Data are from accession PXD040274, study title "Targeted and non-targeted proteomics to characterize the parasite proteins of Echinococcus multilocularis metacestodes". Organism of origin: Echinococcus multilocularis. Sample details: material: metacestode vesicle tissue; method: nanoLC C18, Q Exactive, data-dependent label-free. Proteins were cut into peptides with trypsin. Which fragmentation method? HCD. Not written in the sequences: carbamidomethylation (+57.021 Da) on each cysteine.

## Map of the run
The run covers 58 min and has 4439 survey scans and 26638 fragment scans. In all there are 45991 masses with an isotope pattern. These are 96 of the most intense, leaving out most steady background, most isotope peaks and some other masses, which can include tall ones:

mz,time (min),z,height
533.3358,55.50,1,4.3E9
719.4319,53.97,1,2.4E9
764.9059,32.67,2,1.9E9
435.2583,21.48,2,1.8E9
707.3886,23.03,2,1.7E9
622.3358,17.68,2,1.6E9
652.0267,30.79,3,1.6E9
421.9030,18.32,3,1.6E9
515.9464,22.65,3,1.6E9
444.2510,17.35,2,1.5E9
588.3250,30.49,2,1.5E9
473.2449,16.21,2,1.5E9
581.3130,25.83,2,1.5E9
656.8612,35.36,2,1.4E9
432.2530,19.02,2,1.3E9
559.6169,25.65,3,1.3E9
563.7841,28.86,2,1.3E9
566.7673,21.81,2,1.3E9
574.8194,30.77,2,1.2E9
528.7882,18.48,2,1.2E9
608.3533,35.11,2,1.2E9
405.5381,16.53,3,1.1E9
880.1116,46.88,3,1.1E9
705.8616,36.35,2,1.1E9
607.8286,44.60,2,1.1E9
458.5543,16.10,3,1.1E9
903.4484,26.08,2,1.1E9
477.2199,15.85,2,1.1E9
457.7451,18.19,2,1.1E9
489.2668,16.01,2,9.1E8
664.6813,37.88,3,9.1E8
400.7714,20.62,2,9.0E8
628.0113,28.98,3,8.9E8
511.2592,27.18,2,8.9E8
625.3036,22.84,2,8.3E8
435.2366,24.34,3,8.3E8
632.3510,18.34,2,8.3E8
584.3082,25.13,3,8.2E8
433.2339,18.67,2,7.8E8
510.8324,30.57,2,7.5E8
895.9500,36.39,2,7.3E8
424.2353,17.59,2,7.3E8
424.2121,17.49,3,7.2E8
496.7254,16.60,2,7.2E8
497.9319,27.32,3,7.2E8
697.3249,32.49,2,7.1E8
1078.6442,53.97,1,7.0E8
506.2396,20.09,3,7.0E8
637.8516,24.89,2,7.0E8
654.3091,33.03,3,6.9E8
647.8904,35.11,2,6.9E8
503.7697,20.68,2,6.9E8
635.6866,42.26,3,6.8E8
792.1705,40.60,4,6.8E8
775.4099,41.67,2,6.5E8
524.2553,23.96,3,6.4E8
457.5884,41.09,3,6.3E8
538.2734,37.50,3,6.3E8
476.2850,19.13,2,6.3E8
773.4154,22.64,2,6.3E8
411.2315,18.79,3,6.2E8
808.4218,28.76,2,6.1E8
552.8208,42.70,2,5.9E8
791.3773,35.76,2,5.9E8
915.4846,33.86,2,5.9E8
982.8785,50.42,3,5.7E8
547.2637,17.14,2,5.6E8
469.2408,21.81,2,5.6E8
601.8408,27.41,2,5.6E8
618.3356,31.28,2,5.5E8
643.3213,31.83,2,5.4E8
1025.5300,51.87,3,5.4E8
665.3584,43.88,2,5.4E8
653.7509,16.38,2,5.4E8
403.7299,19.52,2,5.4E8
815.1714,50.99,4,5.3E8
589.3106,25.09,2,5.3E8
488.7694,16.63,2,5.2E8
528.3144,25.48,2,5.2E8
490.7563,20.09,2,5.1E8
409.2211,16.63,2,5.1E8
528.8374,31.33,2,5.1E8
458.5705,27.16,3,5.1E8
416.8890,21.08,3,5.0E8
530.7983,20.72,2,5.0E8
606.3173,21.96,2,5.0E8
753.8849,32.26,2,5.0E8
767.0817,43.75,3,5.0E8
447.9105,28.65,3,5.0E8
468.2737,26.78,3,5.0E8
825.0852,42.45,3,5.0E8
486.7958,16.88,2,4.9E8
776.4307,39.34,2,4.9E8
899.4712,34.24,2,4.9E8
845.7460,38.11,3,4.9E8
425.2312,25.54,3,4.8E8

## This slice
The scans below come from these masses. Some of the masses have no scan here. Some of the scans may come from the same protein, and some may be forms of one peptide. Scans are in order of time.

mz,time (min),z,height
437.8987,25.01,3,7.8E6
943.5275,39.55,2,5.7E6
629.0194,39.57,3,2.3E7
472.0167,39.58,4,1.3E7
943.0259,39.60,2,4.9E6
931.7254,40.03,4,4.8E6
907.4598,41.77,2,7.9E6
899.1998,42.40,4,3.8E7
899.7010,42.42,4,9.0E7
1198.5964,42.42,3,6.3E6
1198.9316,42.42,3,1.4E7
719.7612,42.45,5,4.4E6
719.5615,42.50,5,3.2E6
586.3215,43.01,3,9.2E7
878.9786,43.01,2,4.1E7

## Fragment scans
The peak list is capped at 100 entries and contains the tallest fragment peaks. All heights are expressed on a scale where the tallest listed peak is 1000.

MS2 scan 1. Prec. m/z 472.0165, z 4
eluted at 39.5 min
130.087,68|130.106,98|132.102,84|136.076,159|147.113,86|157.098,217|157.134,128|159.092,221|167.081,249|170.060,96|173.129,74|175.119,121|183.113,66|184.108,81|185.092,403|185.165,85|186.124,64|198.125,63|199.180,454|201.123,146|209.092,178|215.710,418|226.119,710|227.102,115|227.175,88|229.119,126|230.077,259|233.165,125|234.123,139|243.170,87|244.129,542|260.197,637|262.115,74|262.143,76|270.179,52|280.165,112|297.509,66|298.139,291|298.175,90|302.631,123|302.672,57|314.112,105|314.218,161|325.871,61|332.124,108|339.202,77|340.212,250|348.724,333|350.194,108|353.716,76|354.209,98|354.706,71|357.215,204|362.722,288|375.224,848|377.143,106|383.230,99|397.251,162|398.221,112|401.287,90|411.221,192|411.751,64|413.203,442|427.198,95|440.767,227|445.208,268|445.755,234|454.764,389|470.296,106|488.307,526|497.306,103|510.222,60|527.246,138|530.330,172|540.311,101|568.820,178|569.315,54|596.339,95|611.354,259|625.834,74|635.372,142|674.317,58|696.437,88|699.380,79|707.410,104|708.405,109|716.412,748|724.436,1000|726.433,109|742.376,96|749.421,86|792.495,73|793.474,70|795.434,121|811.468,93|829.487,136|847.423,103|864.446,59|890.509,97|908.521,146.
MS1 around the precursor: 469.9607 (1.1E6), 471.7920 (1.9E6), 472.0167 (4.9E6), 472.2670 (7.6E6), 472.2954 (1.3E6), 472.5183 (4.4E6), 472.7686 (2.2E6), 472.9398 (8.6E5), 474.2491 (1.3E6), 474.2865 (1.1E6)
Identified fragments: y_1 +L (132.102) | y_2 +K (260.197) | y_3 +D (375.224) | y_4 +I (488.307) | y_5 +F (635.372) | y_6 +N (749.421) | y_7 +D (864.446) | b_2 +KG (186.124) | b_3 +K (314.218) | b_5 +PE (540.311) | b_6 +A (611.354) | b_7 +I (724.436) | b_7²⁺ (362.722) | b_9 +PS (908.521) | b_9²⁺ (454.764) | b_11²⁺ +LD (568.820) | b_12²⁺ +N (625.834) | b_13²⁺ +F (699.380) | y_2-NH3 (243.170) | y_3-H2O (357.215) | y_4-H2O (470.296) | y_7-NH3 (847.423) | b_7-NH3 (707.410) | b_7-H2O²⁺ (353.716) | b_7-NH3²⁺ (354.209) | b_9-H2O (890.509) | b_9-H2O²⁺ (445.755) | a_7 (696.437) | int(IPS-H2O) (280.165) | int(PEA) (298.139) | int(IPS) (298.175) | int(DNF) (377.143) | int(PEAI) (411.221) | int(PSLD) (413.203) | int(PSLDN) (527.246) | int(PSLDNF) (674.317)
Candidate: KGKPEAIPSLDNFIDKL
Match confidence: confident
Source protein: Elongation factor 2 (EmuJ_000865300, A0A068Y960)

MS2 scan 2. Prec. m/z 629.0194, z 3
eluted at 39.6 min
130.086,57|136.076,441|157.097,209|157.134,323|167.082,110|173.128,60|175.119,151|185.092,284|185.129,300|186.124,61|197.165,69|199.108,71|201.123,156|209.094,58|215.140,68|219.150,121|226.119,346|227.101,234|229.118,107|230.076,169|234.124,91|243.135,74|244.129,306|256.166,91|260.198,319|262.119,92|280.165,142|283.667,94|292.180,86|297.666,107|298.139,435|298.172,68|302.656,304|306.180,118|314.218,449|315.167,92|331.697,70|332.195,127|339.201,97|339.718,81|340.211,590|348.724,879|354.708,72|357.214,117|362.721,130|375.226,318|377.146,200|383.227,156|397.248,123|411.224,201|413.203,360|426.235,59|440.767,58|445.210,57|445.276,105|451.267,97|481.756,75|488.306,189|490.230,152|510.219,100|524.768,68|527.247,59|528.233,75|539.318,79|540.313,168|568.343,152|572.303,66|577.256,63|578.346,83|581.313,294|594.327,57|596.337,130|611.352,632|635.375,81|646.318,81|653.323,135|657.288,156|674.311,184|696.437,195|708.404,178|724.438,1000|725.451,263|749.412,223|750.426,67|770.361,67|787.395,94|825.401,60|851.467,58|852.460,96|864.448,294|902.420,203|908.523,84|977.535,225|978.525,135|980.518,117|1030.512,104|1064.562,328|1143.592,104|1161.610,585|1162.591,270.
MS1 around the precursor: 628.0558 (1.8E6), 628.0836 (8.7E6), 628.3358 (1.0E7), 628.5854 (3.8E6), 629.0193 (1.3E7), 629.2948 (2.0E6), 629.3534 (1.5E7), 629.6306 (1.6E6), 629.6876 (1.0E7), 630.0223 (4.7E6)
Same neutral mass as scan 1, at another charge and at about the same time. Shared peaks include scan 1's b_7²⁺, b_9, y_2, y_3, y_4, y_5, y_6 and y_7.
Identified fragments: y_2 +KL (260.198) | y_3 +D (375.226) | y_4 +I (488.306) | y_5 +F (635.375) | y_6 +N (749.412) | y_7 +D (864.448) | y_8 +L (977.535) | y_9 +S (1064.562) | y_10 +P (1161.610) | y_10²⁺ (581.313) | b_2 +KG (186.124) | b_3 +K (314.218) | b_5 +PE (540.313) | b_6 +A (611.352) | b_6²⁺ (306.180) | b_7 +I (724.438) | b_7²⁺ (362.721) | b_9 +PS (908.523) | y_3-H2O (357.214) | y_10-H2O (1143.592) | y_10-H2O²⁺ (572.303) | b_6-NH3 (594.327) | b_6-NH3²⁺ (297.666) | a_7 (696.437) | int(PEA) (298.139) | int(DNF) (377.146) | int(PEAI) (411.224) | int(PSLD) (413.203) | int(KPEA) (426.235) | int(LDNF) (490.230) | int(PSLDN) (527.247) | int(PSLDNF) (674.311)
Candidate: KGKPEAIPSLDNFIDKL
Match confidence: confident
Source protein: Elongation factor 2 (EmuJ_000865300, A0A068Y960)

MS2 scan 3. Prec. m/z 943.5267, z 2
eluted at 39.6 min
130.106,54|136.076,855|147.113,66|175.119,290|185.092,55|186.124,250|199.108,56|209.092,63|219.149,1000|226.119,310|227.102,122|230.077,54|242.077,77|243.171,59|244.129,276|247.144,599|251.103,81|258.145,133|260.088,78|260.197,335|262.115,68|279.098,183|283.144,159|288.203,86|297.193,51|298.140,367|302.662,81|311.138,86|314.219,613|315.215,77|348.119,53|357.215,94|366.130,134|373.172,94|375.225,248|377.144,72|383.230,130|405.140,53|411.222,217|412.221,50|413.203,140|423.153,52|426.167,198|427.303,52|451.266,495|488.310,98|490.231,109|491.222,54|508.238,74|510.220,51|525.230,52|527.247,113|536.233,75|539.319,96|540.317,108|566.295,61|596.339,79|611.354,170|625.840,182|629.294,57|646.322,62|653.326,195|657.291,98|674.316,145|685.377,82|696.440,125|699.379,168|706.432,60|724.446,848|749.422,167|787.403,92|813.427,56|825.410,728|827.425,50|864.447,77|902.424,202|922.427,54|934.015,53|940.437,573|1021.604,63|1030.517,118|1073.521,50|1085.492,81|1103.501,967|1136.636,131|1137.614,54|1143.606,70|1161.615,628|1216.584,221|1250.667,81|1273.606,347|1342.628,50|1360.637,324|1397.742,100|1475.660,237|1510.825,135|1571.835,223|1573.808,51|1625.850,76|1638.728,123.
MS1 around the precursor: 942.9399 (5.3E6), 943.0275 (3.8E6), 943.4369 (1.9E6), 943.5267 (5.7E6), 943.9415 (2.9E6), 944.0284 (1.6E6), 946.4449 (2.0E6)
Identified fragments: y_2 +KL (260.197) | y_3 +D (375.225) | y_4 +I (488.310) | y_6 +NF (749.422) | y_7 +D (864.447) | y_10 +PSL (1161.615) | y_14 (1571.835) | b_2 +KG (186.124) | b_3 +K (314.219) | b_5 +PE (540.317) | b_6 +A (611.354) | b_7 +I (724.446) | b_10 +PSL (1021.604) | b_11 +D (1136.636) | b_12 +N (1250.667) | b_12²⁺ (625.840) | b_13 +F (1397.742) | b_13²⁺ (699.379) | b_14 +I (1510.825) | b_15 +D (1625.850) | b_15²⁺ (813.427) | y_2-NH3 (243.171) | y_3-H2O (357.215) | y_10-H2O (1143.606) | b_3-NH3 (297.193) | b_7-H2O (706.432) | a_7 (696.440) | precursor-H2O²⁺ (934.015) | int(PEA) (298.140) | int(DNF) (377.144) | int(PEAI) (411.222) | int(GKPE) (412.221) | int(PSLD) (413.203) | int(LDNF) (490.231) | int(PSLDN) (527.247) | int(PSLDNF) (674.316)
Candidate: KGKPEAIPSLDNFIDKL isolated at M+1
Match confidence: confident
Source protein: Elongation factor 2 (EmuJ_000865300, A0A068Y960)

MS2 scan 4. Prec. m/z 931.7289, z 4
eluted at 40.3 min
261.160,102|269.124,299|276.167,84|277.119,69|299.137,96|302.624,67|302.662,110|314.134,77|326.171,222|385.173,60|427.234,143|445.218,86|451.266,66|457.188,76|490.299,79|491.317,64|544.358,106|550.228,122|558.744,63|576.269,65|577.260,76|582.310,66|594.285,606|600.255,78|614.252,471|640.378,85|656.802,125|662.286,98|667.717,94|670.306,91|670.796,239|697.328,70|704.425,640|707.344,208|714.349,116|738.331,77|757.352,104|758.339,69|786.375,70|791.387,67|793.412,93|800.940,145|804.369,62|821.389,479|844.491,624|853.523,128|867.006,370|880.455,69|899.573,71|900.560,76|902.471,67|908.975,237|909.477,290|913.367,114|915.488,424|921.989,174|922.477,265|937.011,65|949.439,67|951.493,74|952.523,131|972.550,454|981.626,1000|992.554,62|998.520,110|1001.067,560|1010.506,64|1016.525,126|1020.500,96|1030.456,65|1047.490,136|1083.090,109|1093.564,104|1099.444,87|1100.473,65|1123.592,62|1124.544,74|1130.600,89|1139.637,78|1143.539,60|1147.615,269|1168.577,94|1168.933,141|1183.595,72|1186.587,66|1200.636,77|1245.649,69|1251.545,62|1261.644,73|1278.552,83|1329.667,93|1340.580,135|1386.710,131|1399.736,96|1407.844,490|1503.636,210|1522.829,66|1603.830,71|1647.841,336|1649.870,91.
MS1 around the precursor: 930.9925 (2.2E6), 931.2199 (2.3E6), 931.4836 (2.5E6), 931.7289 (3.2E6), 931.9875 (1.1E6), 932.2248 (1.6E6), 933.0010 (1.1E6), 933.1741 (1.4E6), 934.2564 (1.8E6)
Identified fragments: y_5 (544.358) | y_10 (981.626) | y_10²⁺ (491.317) | y_14 (1407.844) | y_14²⁺ (704.425) | y_17²⁺ +PLD (867.006) | y_19²⁺ +GN (952.523) | y_20²⁺ +P (1001.067) | y_20³⁺ (667.717) | y_29³⁺ (1093.564) | y_31³⁺ +PQ (1168.577) | y_20-NH3²⁺ (992.554) | int(PGN) (269.124) | int(PNS) (299.137) | int(PLD) (326.171) | int(PGNPLD) (594.285)
Candidate: AFPQCQFDHWQLYPGNPLDPNSKPGALVAGIRK isolated at M+2
Match confidence: fairly confident
Source protein: Elongation factor 2 (EmuJ_000865300, A0A068Y960)

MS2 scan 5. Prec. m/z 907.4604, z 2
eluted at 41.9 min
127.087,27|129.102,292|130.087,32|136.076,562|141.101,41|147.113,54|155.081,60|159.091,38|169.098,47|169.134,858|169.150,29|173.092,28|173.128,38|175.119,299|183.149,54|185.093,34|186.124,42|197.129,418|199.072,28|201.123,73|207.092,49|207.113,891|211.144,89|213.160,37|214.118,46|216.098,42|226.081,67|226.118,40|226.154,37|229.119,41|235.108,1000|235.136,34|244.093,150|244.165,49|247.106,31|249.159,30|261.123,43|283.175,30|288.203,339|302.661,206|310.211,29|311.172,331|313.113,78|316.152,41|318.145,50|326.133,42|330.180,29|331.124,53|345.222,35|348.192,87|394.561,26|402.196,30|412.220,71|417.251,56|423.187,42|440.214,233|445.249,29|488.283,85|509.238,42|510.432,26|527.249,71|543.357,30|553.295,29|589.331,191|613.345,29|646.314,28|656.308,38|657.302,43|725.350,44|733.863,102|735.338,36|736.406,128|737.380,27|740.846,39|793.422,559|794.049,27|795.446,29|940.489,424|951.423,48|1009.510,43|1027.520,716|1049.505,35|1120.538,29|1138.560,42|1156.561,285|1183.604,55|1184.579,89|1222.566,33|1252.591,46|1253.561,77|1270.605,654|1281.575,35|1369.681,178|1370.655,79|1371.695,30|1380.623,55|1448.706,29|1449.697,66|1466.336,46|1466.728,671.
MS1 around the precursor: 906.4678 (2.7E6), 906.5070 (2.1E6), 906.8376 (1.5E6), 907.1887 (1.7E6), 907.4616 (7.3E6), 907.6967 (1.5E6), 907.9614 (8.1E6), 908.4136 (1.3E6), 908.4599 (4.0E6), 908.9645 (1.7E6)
Identified fragments: y_1 +R (175.119) | y_2 +L (288.203) | y_4 +AE (488.283) | y_5 +T (589.331) | y_6 +F (736.406) | y_7 +G (793.422) | y_8 +F (940.489) | y_9 +S (1027.520) | y_10 +E (1156.561) | y_11 +N (1270.605) | y_12 +V (1369.681) | y_13 +P (1466.728) | y_13²⁺ (733.863) | b_2 +AY (235.108) | b_3 +L (348.192) | b_4 +P (445.249) | y_9-H2O (1009.510) | y_10-H2O (1138.560) | y_11-H2O (1252.591) | y_13-H2O (1448.706) | y_13-NH3 (1449.697) | y_13-NH3²⁺ (725.350) | b_3-H2O (330.180) | a_2 (207.113) | a_4 (417.251) | int(TA-H2O) (155.081) | int(PV-CO) (169.134) | int(TA) (173.092) | int(LP-CO) (183.149) | int(VN-CO) (186.124) | int(PV) (197.129) | int(LP) (211.144) | int(VN) (214.118) | int(NE-CO) (216.098) | int(NE-H2O) (226.081) | int(NE) (244.093) | int(LPV) (310.211) | int(PVN) (311.172) | int(NES-H2O) (313.113) | int(NES) (331.124) | int(PVNE) (440.214) | int(PVNES) (527.249) | immonium Y (136.076)
Candidate: AYLPVNESFGFTAELR
Match confidence: confident
Source protein: Elongation factor 2 (EmuJ_000865300, A0A068Y960)

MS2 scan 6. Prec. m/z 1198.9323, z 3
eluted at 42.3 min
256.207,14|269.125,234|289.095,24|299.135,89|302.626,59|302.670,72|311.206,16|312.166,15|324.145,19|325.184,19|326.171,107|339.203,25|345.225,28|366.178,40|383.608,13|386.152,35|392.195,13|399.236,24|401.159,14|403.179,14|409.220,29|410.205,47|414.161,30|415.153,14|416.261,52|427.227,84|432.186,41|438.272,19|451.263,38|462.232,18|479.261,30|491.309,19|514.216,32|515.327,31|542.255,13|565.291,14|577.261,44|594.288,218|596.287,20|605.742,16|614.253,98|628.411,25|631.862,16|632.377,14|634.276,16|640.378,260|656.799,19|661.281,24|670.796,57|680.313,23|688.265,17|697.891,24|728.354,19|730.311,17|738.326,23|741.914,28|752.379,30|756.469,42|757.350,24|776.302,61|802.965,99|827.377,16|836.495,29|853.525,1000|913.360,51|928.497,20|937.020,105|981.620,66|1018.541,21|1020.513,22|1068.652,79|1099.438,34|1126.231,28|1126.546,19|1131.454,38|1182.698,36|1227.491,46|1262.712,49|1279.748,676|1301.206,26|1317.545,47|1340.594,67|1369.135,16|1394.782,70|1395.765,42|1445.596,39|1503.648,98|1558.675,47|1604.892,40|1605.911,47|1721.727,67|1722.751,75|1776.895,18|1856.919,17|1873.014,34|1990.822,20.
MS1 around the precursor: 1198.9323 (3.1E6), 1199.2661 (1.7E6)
Identified fragments: y_3 +GIR (345.225) | y_4 +A (416.261) | y_5 +V (515.327) | y_6 +L (628.411) | y_8 +GA (756.469) | y_9 +P (853.525) | y_10 +K (981.620) | y_10²⁺ (491.309) | y_11 +S (1068.652) | y_12 +N (1182.698) | y_13 +P (1279.748) | y_13²⁺ (640.378) | y_14 +D (1394.782) | y_14²⁺ (697.891) | y_16 +PL (1604.892) | y_16²⁺ (802.965) | y_19 +PGN (1873.014) | y_19²⁺ (937.020) | y_20²⁺ +Y (1018.541) | b_9 (1131.454) | b_10 +W (1317.545) | b_11 +Q (1445.596) | b_12 +L (1558.675) | b_13 +Y (1721.727) | y_4-NH3 (399.236) | y_9-NH3 (836.495) | y_13-NH3 (1262.712) | y_13-NH3²⁺ (631.862) | y_19-NH3²⁺ (928.497) | int(PGN) (269.125) | int(QC) (289.095) | int(PNS) (299.135) | int(HW) (324.145) | int(NPL) (325.184) | int(PLD) (326.171) | int(PGAL) (339.203) | int(PGNP) (366.178) | int(PQC) (386.152) | int(DPNS) (414.161) | int(PNSK) (427.227) | int(YPGN) (432.186) | int(PGALV) (438.272) | int(PGNPL) (479.261) | int(HWQL) (565.291) | int(PGNPLD) (594.288) | int(PQCQFD) (776.302)
Candidate: AFPQCQFDHWQLYPGNPLDPNSKPGALVAGIR isolated at M+1
Match confidence: confident
Source protein: Elongation factor 2 (EmuJ_000865300, A0A068Y960)

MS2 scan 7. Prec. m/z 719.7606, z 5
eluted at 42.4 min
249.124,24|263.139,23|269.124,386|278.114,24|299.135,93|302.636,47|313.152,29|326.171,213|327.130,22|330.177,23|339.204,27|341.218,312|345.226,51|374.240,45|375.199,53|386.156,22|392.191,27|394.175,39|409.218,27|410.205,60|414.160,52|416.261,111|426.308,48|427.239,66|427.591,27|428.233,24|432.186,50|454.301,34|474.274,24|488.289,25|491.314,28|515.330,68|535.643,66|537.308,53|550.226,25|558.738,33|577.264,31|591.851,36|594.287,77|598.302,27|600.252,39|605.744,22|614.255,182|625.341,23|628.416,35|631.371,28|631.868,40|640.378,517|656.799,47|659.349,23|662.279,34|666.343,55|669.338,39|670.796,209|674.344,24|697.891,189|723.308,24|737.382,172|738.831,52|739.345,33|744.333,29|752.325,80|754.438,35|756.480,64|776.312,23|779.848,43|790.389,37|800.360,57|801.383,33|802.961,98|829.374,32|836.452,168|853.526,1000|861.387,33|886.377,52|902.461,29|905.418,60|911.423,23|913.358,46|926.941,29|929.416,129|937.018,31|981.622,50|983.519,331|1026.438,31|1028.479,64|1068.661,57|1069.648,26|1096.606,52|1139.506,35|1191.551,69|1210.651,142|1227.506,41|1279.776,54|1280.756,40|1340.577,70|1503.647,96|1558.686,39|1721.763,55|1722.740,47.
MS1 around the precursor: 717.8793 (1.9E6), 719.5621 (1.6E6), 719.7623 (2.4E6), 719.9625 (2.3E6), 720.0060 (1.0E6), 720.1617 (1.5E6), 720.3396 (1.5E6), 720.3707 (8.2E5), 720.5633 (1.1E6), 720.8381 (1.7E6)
Identified fragments: y_3 +GIR (345.226) | y_4 +A (416.261) | y_5 +V (515.330) | y_6 +L (628.416) | y_8 +GA (756.480) | y_9 +P (853.526) | y_10 +K (981.622) | y_10²⁺ (491.314) | y_11 +S (1068.661) | y_12²⁺ +N (591.851) | y_13²⁺ +P (640.378) | y_14²⁺ +D (697.891) | y_15²⁺ +L (754.438) | y_16²⁺ +P (802.961) | y_16³⁺ (535.643) | y_19²⁺ +PGN (937.018) | b_11²⁺ (723.308) | b_12 +L (1558.686) | b_12²⁺ (779.848) | b_13 +Y (1721.763) | b_13²⁺ (861.387) | y_13-H2O²⁺ (631.371) | y_13-NH3²⁺ (631.868) | b_15-H2O²⁺ (929.416) | int(PGN) (269.124) | int(PNS) (299.135) | int(PLD) (326.171) | int(DPN) (327.130) | int(NSK) (330.177) | int(PGAL) (339.204) | int(GALV) (341.218) | int(DPNS) (414.160) | int(WQL) (428.233) | int(YPGN) (432.186) | int(PGNPLD) (594.287)
Candidate: AFPQCQFDHWQLYPGNPLDPNSKPGALVAGIR isolated at M+1
Match confidence: confident
Source protein: Elongation factor 2 (EmuJ_000865300, A0A068Y960)

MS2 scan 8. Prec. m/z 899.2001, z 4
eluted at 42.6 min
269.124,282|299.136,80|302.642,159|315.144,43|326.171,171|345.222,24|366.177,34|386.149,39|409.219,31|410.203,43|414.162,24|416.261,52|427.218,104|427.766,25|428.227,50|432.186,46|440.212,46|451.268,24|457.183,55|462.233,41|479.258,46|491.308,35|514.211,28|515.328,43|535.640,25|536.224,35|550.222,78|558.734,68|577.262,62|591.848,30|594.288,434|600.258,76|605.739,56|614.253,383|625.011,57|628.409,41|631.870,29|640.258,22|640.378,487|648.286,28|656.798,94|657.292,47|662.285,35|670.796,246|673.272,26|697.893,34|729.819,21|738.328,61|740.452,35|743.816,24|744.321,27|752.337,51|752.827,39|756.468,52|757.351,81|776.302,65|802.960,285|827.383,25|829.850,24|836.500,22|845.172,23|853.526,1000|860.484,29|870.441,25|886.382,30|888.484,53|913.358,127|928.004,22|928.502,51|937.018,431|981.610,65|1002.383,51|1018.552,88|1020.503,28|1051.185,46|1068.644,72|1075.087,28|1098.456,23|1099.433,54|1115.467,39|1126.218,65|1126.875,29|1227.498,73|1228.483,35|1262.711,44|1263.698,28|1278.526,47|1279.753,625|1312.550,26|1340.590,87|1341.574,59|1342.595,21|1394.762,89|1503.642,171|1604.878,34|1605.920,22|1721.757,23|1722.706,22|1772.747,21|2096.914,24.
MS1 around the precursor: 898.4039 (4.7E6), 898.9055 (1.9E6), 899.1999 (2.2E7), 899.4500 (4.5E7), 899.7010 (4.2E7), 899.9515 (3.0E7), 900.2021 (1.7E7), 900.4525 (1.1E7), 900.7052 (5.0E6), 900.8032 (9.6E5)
Identified fragments: y_3 +GIR (345.222) | y_4 +A (416.261) | y_5 +V (515.328) | y_6 +L (628.409) | y_8 +GA (756.468) | y_9 +P (853.526) | y_10 +K (981.610) | y_10²⁺ (491.308) | y_11 +S (1068.644) | y_12²⁺ +N (591.848) | y_13 +P (1279.753) | y_13²⁺ (640.378) | y_14 +D (1394.762) | y_14²⁺ (697.893) | y_16²⁺ +PL (802.960) | y_16³⁺ (535.640) | y_18²⁺ +GN (888.484) | y_19²⁺ +P (937.018) | y_19³⁺ (625.011) | y_20²⁺ +Y (1018.552) | y_21²⁺ +L (1075.087) | b_13 (1721.757) | y_9-NH3 (836.500) | y_13-NH3 (1262.711) | y_13-NH3²⁺ (631.870) | y_19-H2O²⁺ (928.004) | y_19-NH3²⁺ (928.502) | int(PGN) (269.124) | int(PNS) (299.136) | int(WQ) (315.144) | int(PLD) (326.171) | int(PGNP) (366.177) | int(PQC) (386.149) | int(DPNS) (414.162) | int(WQL) (428.227) | int(YPGN) (432.186) | int(NPLD) (440.212) | int(PGNPL) (479.258) | int(PGNPLD) (594.288) | int(PQCQFD) (776.302)
Candidate: AFPQCQFDHWQLYPGNPLDPNSKPGALVAGIR
Match confidence: confident
Source protein: Elongation factor 2 (EmuJ_000865300, A0A068Y960)

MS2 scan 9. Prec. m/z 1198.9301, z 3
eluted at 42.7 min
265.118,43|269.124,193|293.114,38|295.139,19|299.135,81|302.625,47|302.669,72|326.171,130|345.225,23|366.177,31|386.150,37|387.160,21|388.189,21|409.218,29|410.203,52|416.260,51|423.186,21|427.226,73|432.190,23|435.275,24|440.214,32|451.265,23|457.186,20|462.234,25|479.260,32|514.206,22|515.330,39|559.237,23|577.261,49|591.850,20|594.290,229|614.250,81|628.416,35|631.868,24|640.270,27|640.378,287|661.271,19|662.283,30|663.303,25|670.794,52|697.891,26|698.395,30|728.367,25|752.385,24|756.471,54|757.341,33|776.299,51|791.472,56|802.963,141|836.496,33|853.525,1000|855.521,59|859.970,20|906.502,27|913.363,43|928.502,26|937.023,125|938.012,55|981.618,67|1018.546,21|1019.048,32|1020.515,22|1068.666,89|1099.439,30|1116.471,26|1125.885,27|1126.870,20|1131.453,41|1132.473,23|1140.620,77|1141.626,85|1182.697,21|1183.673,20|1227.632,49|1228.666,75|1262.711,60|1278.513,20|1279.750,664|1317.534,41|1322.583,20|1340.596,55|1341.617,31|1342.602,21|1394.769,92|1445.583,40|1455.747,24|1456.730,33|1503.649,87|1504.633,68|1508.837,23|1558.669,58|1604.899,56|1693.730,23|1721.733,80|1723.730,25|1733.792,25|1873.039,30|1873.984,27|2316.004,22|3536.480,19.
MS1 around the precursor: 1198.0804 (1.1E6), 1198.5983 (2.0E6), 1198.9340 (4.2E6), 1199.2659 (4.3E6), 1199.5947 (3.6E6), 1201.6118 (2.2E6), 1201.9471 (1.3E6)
Identified fragments: y_3 +GIR (345.225) | y_4 +A (416.260) | y_5 +V (515.330) | y_6 +L (628.416) | y_8 +GA (756.471) | y_9 +P (853.525) | y_10 +K (981.618) | y_11 +S (1068.666) | y_12 +N (1182.697) | y_12²⁺ (591.850) | y_13 +P (1279.750) | y_13²⁺ (640.378) | y_14 +D (1394.769) | y_14²⁺ (697.891) | y_16 +PL (1604.899) | y_16²⁺ (802.963) | y_17²⁺ +N (859.970) | y_19 +PG (1873.039) | y_19²⁺ (937.023) | y_20²⁺ +Y (1018.546) | b_9 (1131.453) | b_10 +W (1317.534) | b_11 +Q (1445.583) | b_12 +L (1558.669) | b_13 +Y (1721.733) | y_9-NH3 (836.496) | y_13-NH3 (1262.711) | y_13-NH3²⁺ (631.868) | y_19-NH3²⁺ (928.502) | int(PGN) (269.124) | int(PNS) (299.135) | int(PLD) (326.171) | int(PGNP) (366.177) | int(PQC) (386.150) | int(PNSK) (427.226) | int(YPGN) (432.190) | int(NPLD) (440.214) | int(PGNPL) (479.260) | int(PQCQ) (514.206) | int(PGNPLD) (594.290) | int(PQCQF) (661.271) | int(PQCQFD) (776.299) | y_14²⁺ isotope (698.395) | y_20²⁺ isotope (1019.048)
Candidate: AFPQCQFDHWQLYPGNPLDPNSKPGALVAGIR isolated at M+1
Match confidence: confident
Source protein: Elongation factor 2 (EmuJ_000865300, A0A068Y960)

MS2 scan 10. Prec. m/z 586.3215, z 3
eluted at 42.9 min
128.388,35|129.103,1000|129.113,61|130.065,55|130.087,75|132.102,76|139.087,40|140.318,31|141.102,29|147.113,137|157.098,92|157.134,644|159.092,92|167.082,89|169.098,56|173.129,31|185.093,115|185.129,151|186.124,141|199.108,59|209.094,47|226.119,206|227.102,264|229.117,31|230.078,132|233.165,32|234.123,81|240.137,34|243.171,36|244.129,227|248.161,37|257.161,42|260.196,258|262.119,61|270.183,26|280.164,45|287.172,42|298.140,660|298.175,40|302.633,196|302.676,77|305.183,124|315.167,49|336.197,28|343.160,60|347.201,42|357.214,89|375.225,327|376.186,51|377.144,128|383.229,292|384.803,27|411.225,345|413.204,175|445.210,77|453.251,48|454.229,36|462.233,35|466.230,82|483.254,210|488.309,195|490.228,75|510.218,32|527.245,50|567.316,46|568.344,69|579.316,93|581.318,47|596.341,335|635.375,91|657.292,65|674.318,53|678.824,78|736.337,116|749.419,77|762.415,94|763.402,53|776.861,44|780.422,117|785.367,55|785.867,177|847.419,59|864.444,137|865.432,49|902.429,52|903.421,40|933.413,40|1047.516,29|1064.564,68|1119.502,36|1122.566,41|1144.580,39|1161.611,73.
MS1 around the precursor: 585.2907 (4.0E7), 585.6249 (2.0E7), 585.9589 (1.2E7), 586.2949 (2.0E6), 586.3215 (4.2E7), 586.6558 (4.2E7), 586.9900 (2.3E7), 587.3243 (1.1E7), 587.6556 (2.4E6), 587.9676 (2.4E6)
Relative to scan 2, this peptide measures about 128.09 Da lighter. Shared peaks include scan 2's y_3, y_4, y_5, y_6, y_7, y_9, y_10 and y_10²⁺. Moved by the same mass: scan 2's b_3 to 186.124 (b_2 here), b_6 to 483.254 (b_5 here), b_7 to 596.341 (b_6 here), b_9 to 780.422 (b_8 here).
Identified fragments: y_1 +L (132.102) | y_2 +K (260.196) | y_3 +D (375.225) | y_4 +I (488.309) | y_5 +F (635.375) | y_6 +N (749.419) | y_7 +D (864.444) | y_9 +SL (1064.564) | y_10 +P (1161.611) | y_10²⁺ (581.318) | y_15³⁺ (567.316) | b_2 +GK (186.124) | b_5 +PEA (483.254) | b_6 +I (596.341) | b_7²⁺ +P (347.201) | b_8 +S (780.422) | b_11 +LDN (1122.566) | y_2-NH3 (243.171) | y_3-H2O (357.214) | y_7-NH3 (847.419) | y_10-NH3 (1144.580) | b_2-NH3 (169.098) | b_5-NH3 (466.230) | b_6-NH3 (579.316) | b_8-H2O (762.415) | b_8-NH3 (763.402) | a_6 (568.344) | int(IPS-H2O) (280.164) | int(PEA) (298.140) | int(IPS) (298.175) | int(LDN) (343.160) | int(FID) (376.186) | int(DNF) (377.144) | int(PEAI) (411.225) | int(PSLD) (413.204) | int(LDNF) (490.228) | int(PSLDN) (527.245) | int(PSLDNF) (674.318)
Candidate: GKPEAIPSLDNFIDKL
Match confidence: confident
Source protein: Elongation factor 2 (EmuJ_000865300, A0A068Y960)

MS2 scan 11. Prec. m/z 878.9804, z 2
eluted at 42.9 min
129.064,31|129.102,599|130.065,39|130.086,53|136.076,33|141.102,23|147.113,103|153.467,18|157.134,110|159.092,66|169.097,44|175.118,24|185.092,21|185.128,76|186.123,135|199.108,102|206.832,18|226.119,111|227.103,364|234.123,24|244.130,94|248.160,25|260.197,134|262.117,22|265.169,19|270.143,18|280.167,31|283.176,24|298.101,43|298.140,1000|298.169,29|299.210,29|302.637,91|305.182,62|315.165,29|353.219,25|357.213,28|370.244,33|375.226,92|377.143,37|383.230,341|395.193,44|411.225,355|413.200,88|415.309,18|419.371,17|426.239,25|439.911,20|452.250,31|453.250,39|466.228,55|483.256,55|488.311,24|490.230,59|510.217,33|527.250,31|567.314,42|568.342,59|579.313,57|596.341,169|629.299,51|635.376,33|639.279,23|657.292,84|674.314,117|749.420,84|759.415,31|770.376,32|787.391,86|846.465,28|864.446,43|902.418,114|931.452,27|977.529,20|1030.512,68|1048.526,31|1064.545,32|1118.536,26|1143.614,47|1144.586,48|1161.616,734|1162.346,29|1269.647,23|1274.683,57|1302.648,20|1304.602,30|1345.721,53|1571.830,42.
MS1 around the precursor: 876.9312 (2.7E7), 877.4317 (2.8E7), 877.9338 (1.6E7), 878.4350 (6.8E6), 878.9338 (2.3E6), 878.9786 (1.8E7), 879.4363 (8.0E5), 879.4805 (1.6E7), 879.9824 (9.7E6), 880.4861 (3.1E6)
Same neutral mass as scan 10, in a different charge state and at about the same time. Recurring here: that scan's b_6, y_2, y_3, y_4, y_5, y_6, y_7 and y_10.
Identified fragments: y_2 +KL (260.197) | y_3 +D (375.226) | y_4 +I (488.311) | y_5 +F (635.376) | y_6 +N (749.420) | y_7 +D (864.446) | y_8 +L (977.529) | y_10 +PS (1161.616) | y_14 (1571.830) | b_2 +GK (186.123) | b_3 +P (283.176) | b_5 +EA (483.256) | b_6 +I (596.341) | b_12 (1269.647) | y_3-H2O (357.213) | y_10-H2O (1143.614) | y_10-NH3 (1144.586) | b_2-NH3 (169.097) | b_4-NH3 (395.193) | b_5-NH3 (466.228) | b_6-NH3 (579.313) | a_6 (568.342) | int(PEA) (298.140) | int(DNF) (377.143) | int(PEAI) (411.225) | int(PSLD) (413.200) | int(LDNF) (490.230) | int(PSLDNF) (674.314)
Candidate: GKPEAIPSLDNFIDKL
Match confidence: confident
Source protein: Elongation factor 2 (EmuJ_000865300, A0A068Y960)

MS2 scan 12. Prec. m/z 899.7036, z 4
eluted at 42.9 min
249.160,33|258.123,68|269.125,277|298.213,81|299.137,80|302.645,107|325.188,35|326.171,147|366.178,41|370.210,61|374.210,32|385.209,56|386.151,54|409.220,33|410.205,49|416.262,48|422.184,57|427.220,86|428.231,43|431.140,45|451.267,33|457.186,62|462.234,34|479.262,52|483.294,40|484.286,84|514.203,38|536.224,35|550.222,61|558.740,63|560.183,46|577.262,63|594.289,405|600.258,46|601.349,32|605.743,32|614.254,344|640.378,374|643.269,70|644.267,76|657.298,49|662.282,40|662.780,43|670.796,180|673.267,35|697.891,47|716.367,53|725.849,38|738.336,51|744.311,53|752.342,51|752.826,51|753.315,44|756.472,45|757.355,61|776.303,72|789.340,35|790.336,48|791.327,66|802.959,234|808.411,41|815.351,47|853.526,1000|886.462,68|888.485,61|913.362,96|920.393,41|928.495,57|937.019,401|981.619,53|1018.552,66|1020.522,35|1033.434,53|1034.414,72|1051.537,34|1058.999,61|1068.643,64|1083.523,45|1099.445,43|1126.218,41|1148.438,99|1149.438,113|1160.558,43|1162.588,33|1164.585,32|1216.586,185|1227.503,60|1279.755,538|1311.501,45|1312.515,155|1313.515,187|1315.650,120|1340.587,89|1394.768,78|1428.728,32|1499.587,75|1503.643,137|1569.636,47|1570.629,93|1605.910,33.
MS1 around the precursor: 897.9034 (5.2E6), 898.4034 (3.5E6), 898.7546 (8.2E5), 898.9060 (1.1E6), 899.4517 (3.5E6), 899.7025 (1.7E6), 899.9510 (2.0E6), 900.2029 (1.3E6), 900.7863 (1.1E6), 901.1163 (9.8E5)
Identified fragments: y_4 (416.262) | y_8 (756.472) | y_9 +P (853.526) | y_10 +K (981.619) | y_11 +S (1068.643) | y_13 +PN (1279.755) | y_13²⁺ (640.378) | y_14 +D (1394.768) | y_14²⁺ (697.891) | y_16²⁺ +PL (802.959) | y_18²⁺ +GN (888.485) | y_19²⁺ +P (937.019) | y_20²⁺ +Y (1018.552) | int(PGN) (269.125) | int(PNS) (299.137) | int(NPL) (325.188) | int(PLD) (326.171) | int(PGNP) (366.178) | int(SKPG) (370.210) | int(LYP) (374.210) | int(PQC) (386.151) | int(WQL) (428.231) | int(PGNPL) (479.262) | int(PGNPLD) (594.289) | int(PQCQFD) (776.303)
Candidate: AFPQCQFDHWQLYPGNPLDPNSKPGALVAGIR isolated at M+2
Match confidence: fairly confident
Source protein: Elongation factor 2 (EmuJ_000865300, A0A068Y960)

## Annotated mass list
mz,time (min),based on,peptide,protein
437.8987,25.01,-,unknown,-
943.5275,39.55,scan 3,KGKPEAIPSLDNFIDKL isolated at M+1,Elongation factor 2 (A0A068Y960)
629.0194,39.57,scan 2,KGKPEAIPSLDNFIDKL,Elongation factor 2 (A0A068Y960)
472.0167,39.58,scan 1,KGKPEAIPSLDNFIDKL,Elongation factor 2 (A0A068Y960)
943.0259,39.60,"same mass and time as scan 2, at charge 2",KGKPEAIPSLDNFIDKL,Elongation factor 2 (A0A068Y960)
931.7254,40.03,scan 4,AFPQCQFDHWQLYPGNPLDPNSKPGALVAGIRK isolated at M+2,Elongation factor 2 (A0A068Y960)
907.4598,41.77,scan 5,AYLPVNESFGFTAELR,Elongation factor 2 (A0A068Y960)
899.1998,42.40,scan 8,AFPQCQFDHWQLYPGNPLDPNSKPGALVAGIR,Elongation factor 2 (A0A068Y960)
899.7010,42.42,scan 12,AFPQCQFDHWQLYPGNPLDPNSKPGALVAGIR isolated at M+2,Elongation factor 2 (A0A068Y960)
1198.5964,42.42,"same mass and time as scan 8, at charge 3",AFPQCQFDHWQLYPGNPLDPNSKPGALVAGIR,Elongation factor 2 (A0A068Y960)
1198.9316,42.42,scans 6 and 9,AFPQCQFDHWQLYPGNPLDPNSKPGALVAGIR isolated at M+1,Elongation factor 2 (A0A068Y960)
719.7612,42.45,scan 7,AFPQCQFDHWQLYPGNPLDPNSKPGALVAGIR isolated at M+1,Elongation factor 2 (A0A068Y960)
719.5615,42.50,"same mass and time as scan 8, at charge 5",AFPQCQFDHWQLYPGNPLDPNSKPGALVAGIR,Elongation factor 2 (A0A068Y960)
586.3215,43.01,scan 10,GKPEAIPSLDNFIDKL,Elongation factor 2 (A0A068Y960)
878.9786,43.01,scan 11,GKPEAIPSLDNFIDKL,Elongation factor 2 (A0A068Y960)

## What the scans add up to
- Scans 1, 2, 3, 4, 5, 6, 7, 8, 9, 10, 11 and 12: 5 peptides of Elongation factor 2 (EmuJ_000865300, A0A068Y960). These scans cover residues 778-793, 800-832 and 834-850 of its 850 residues.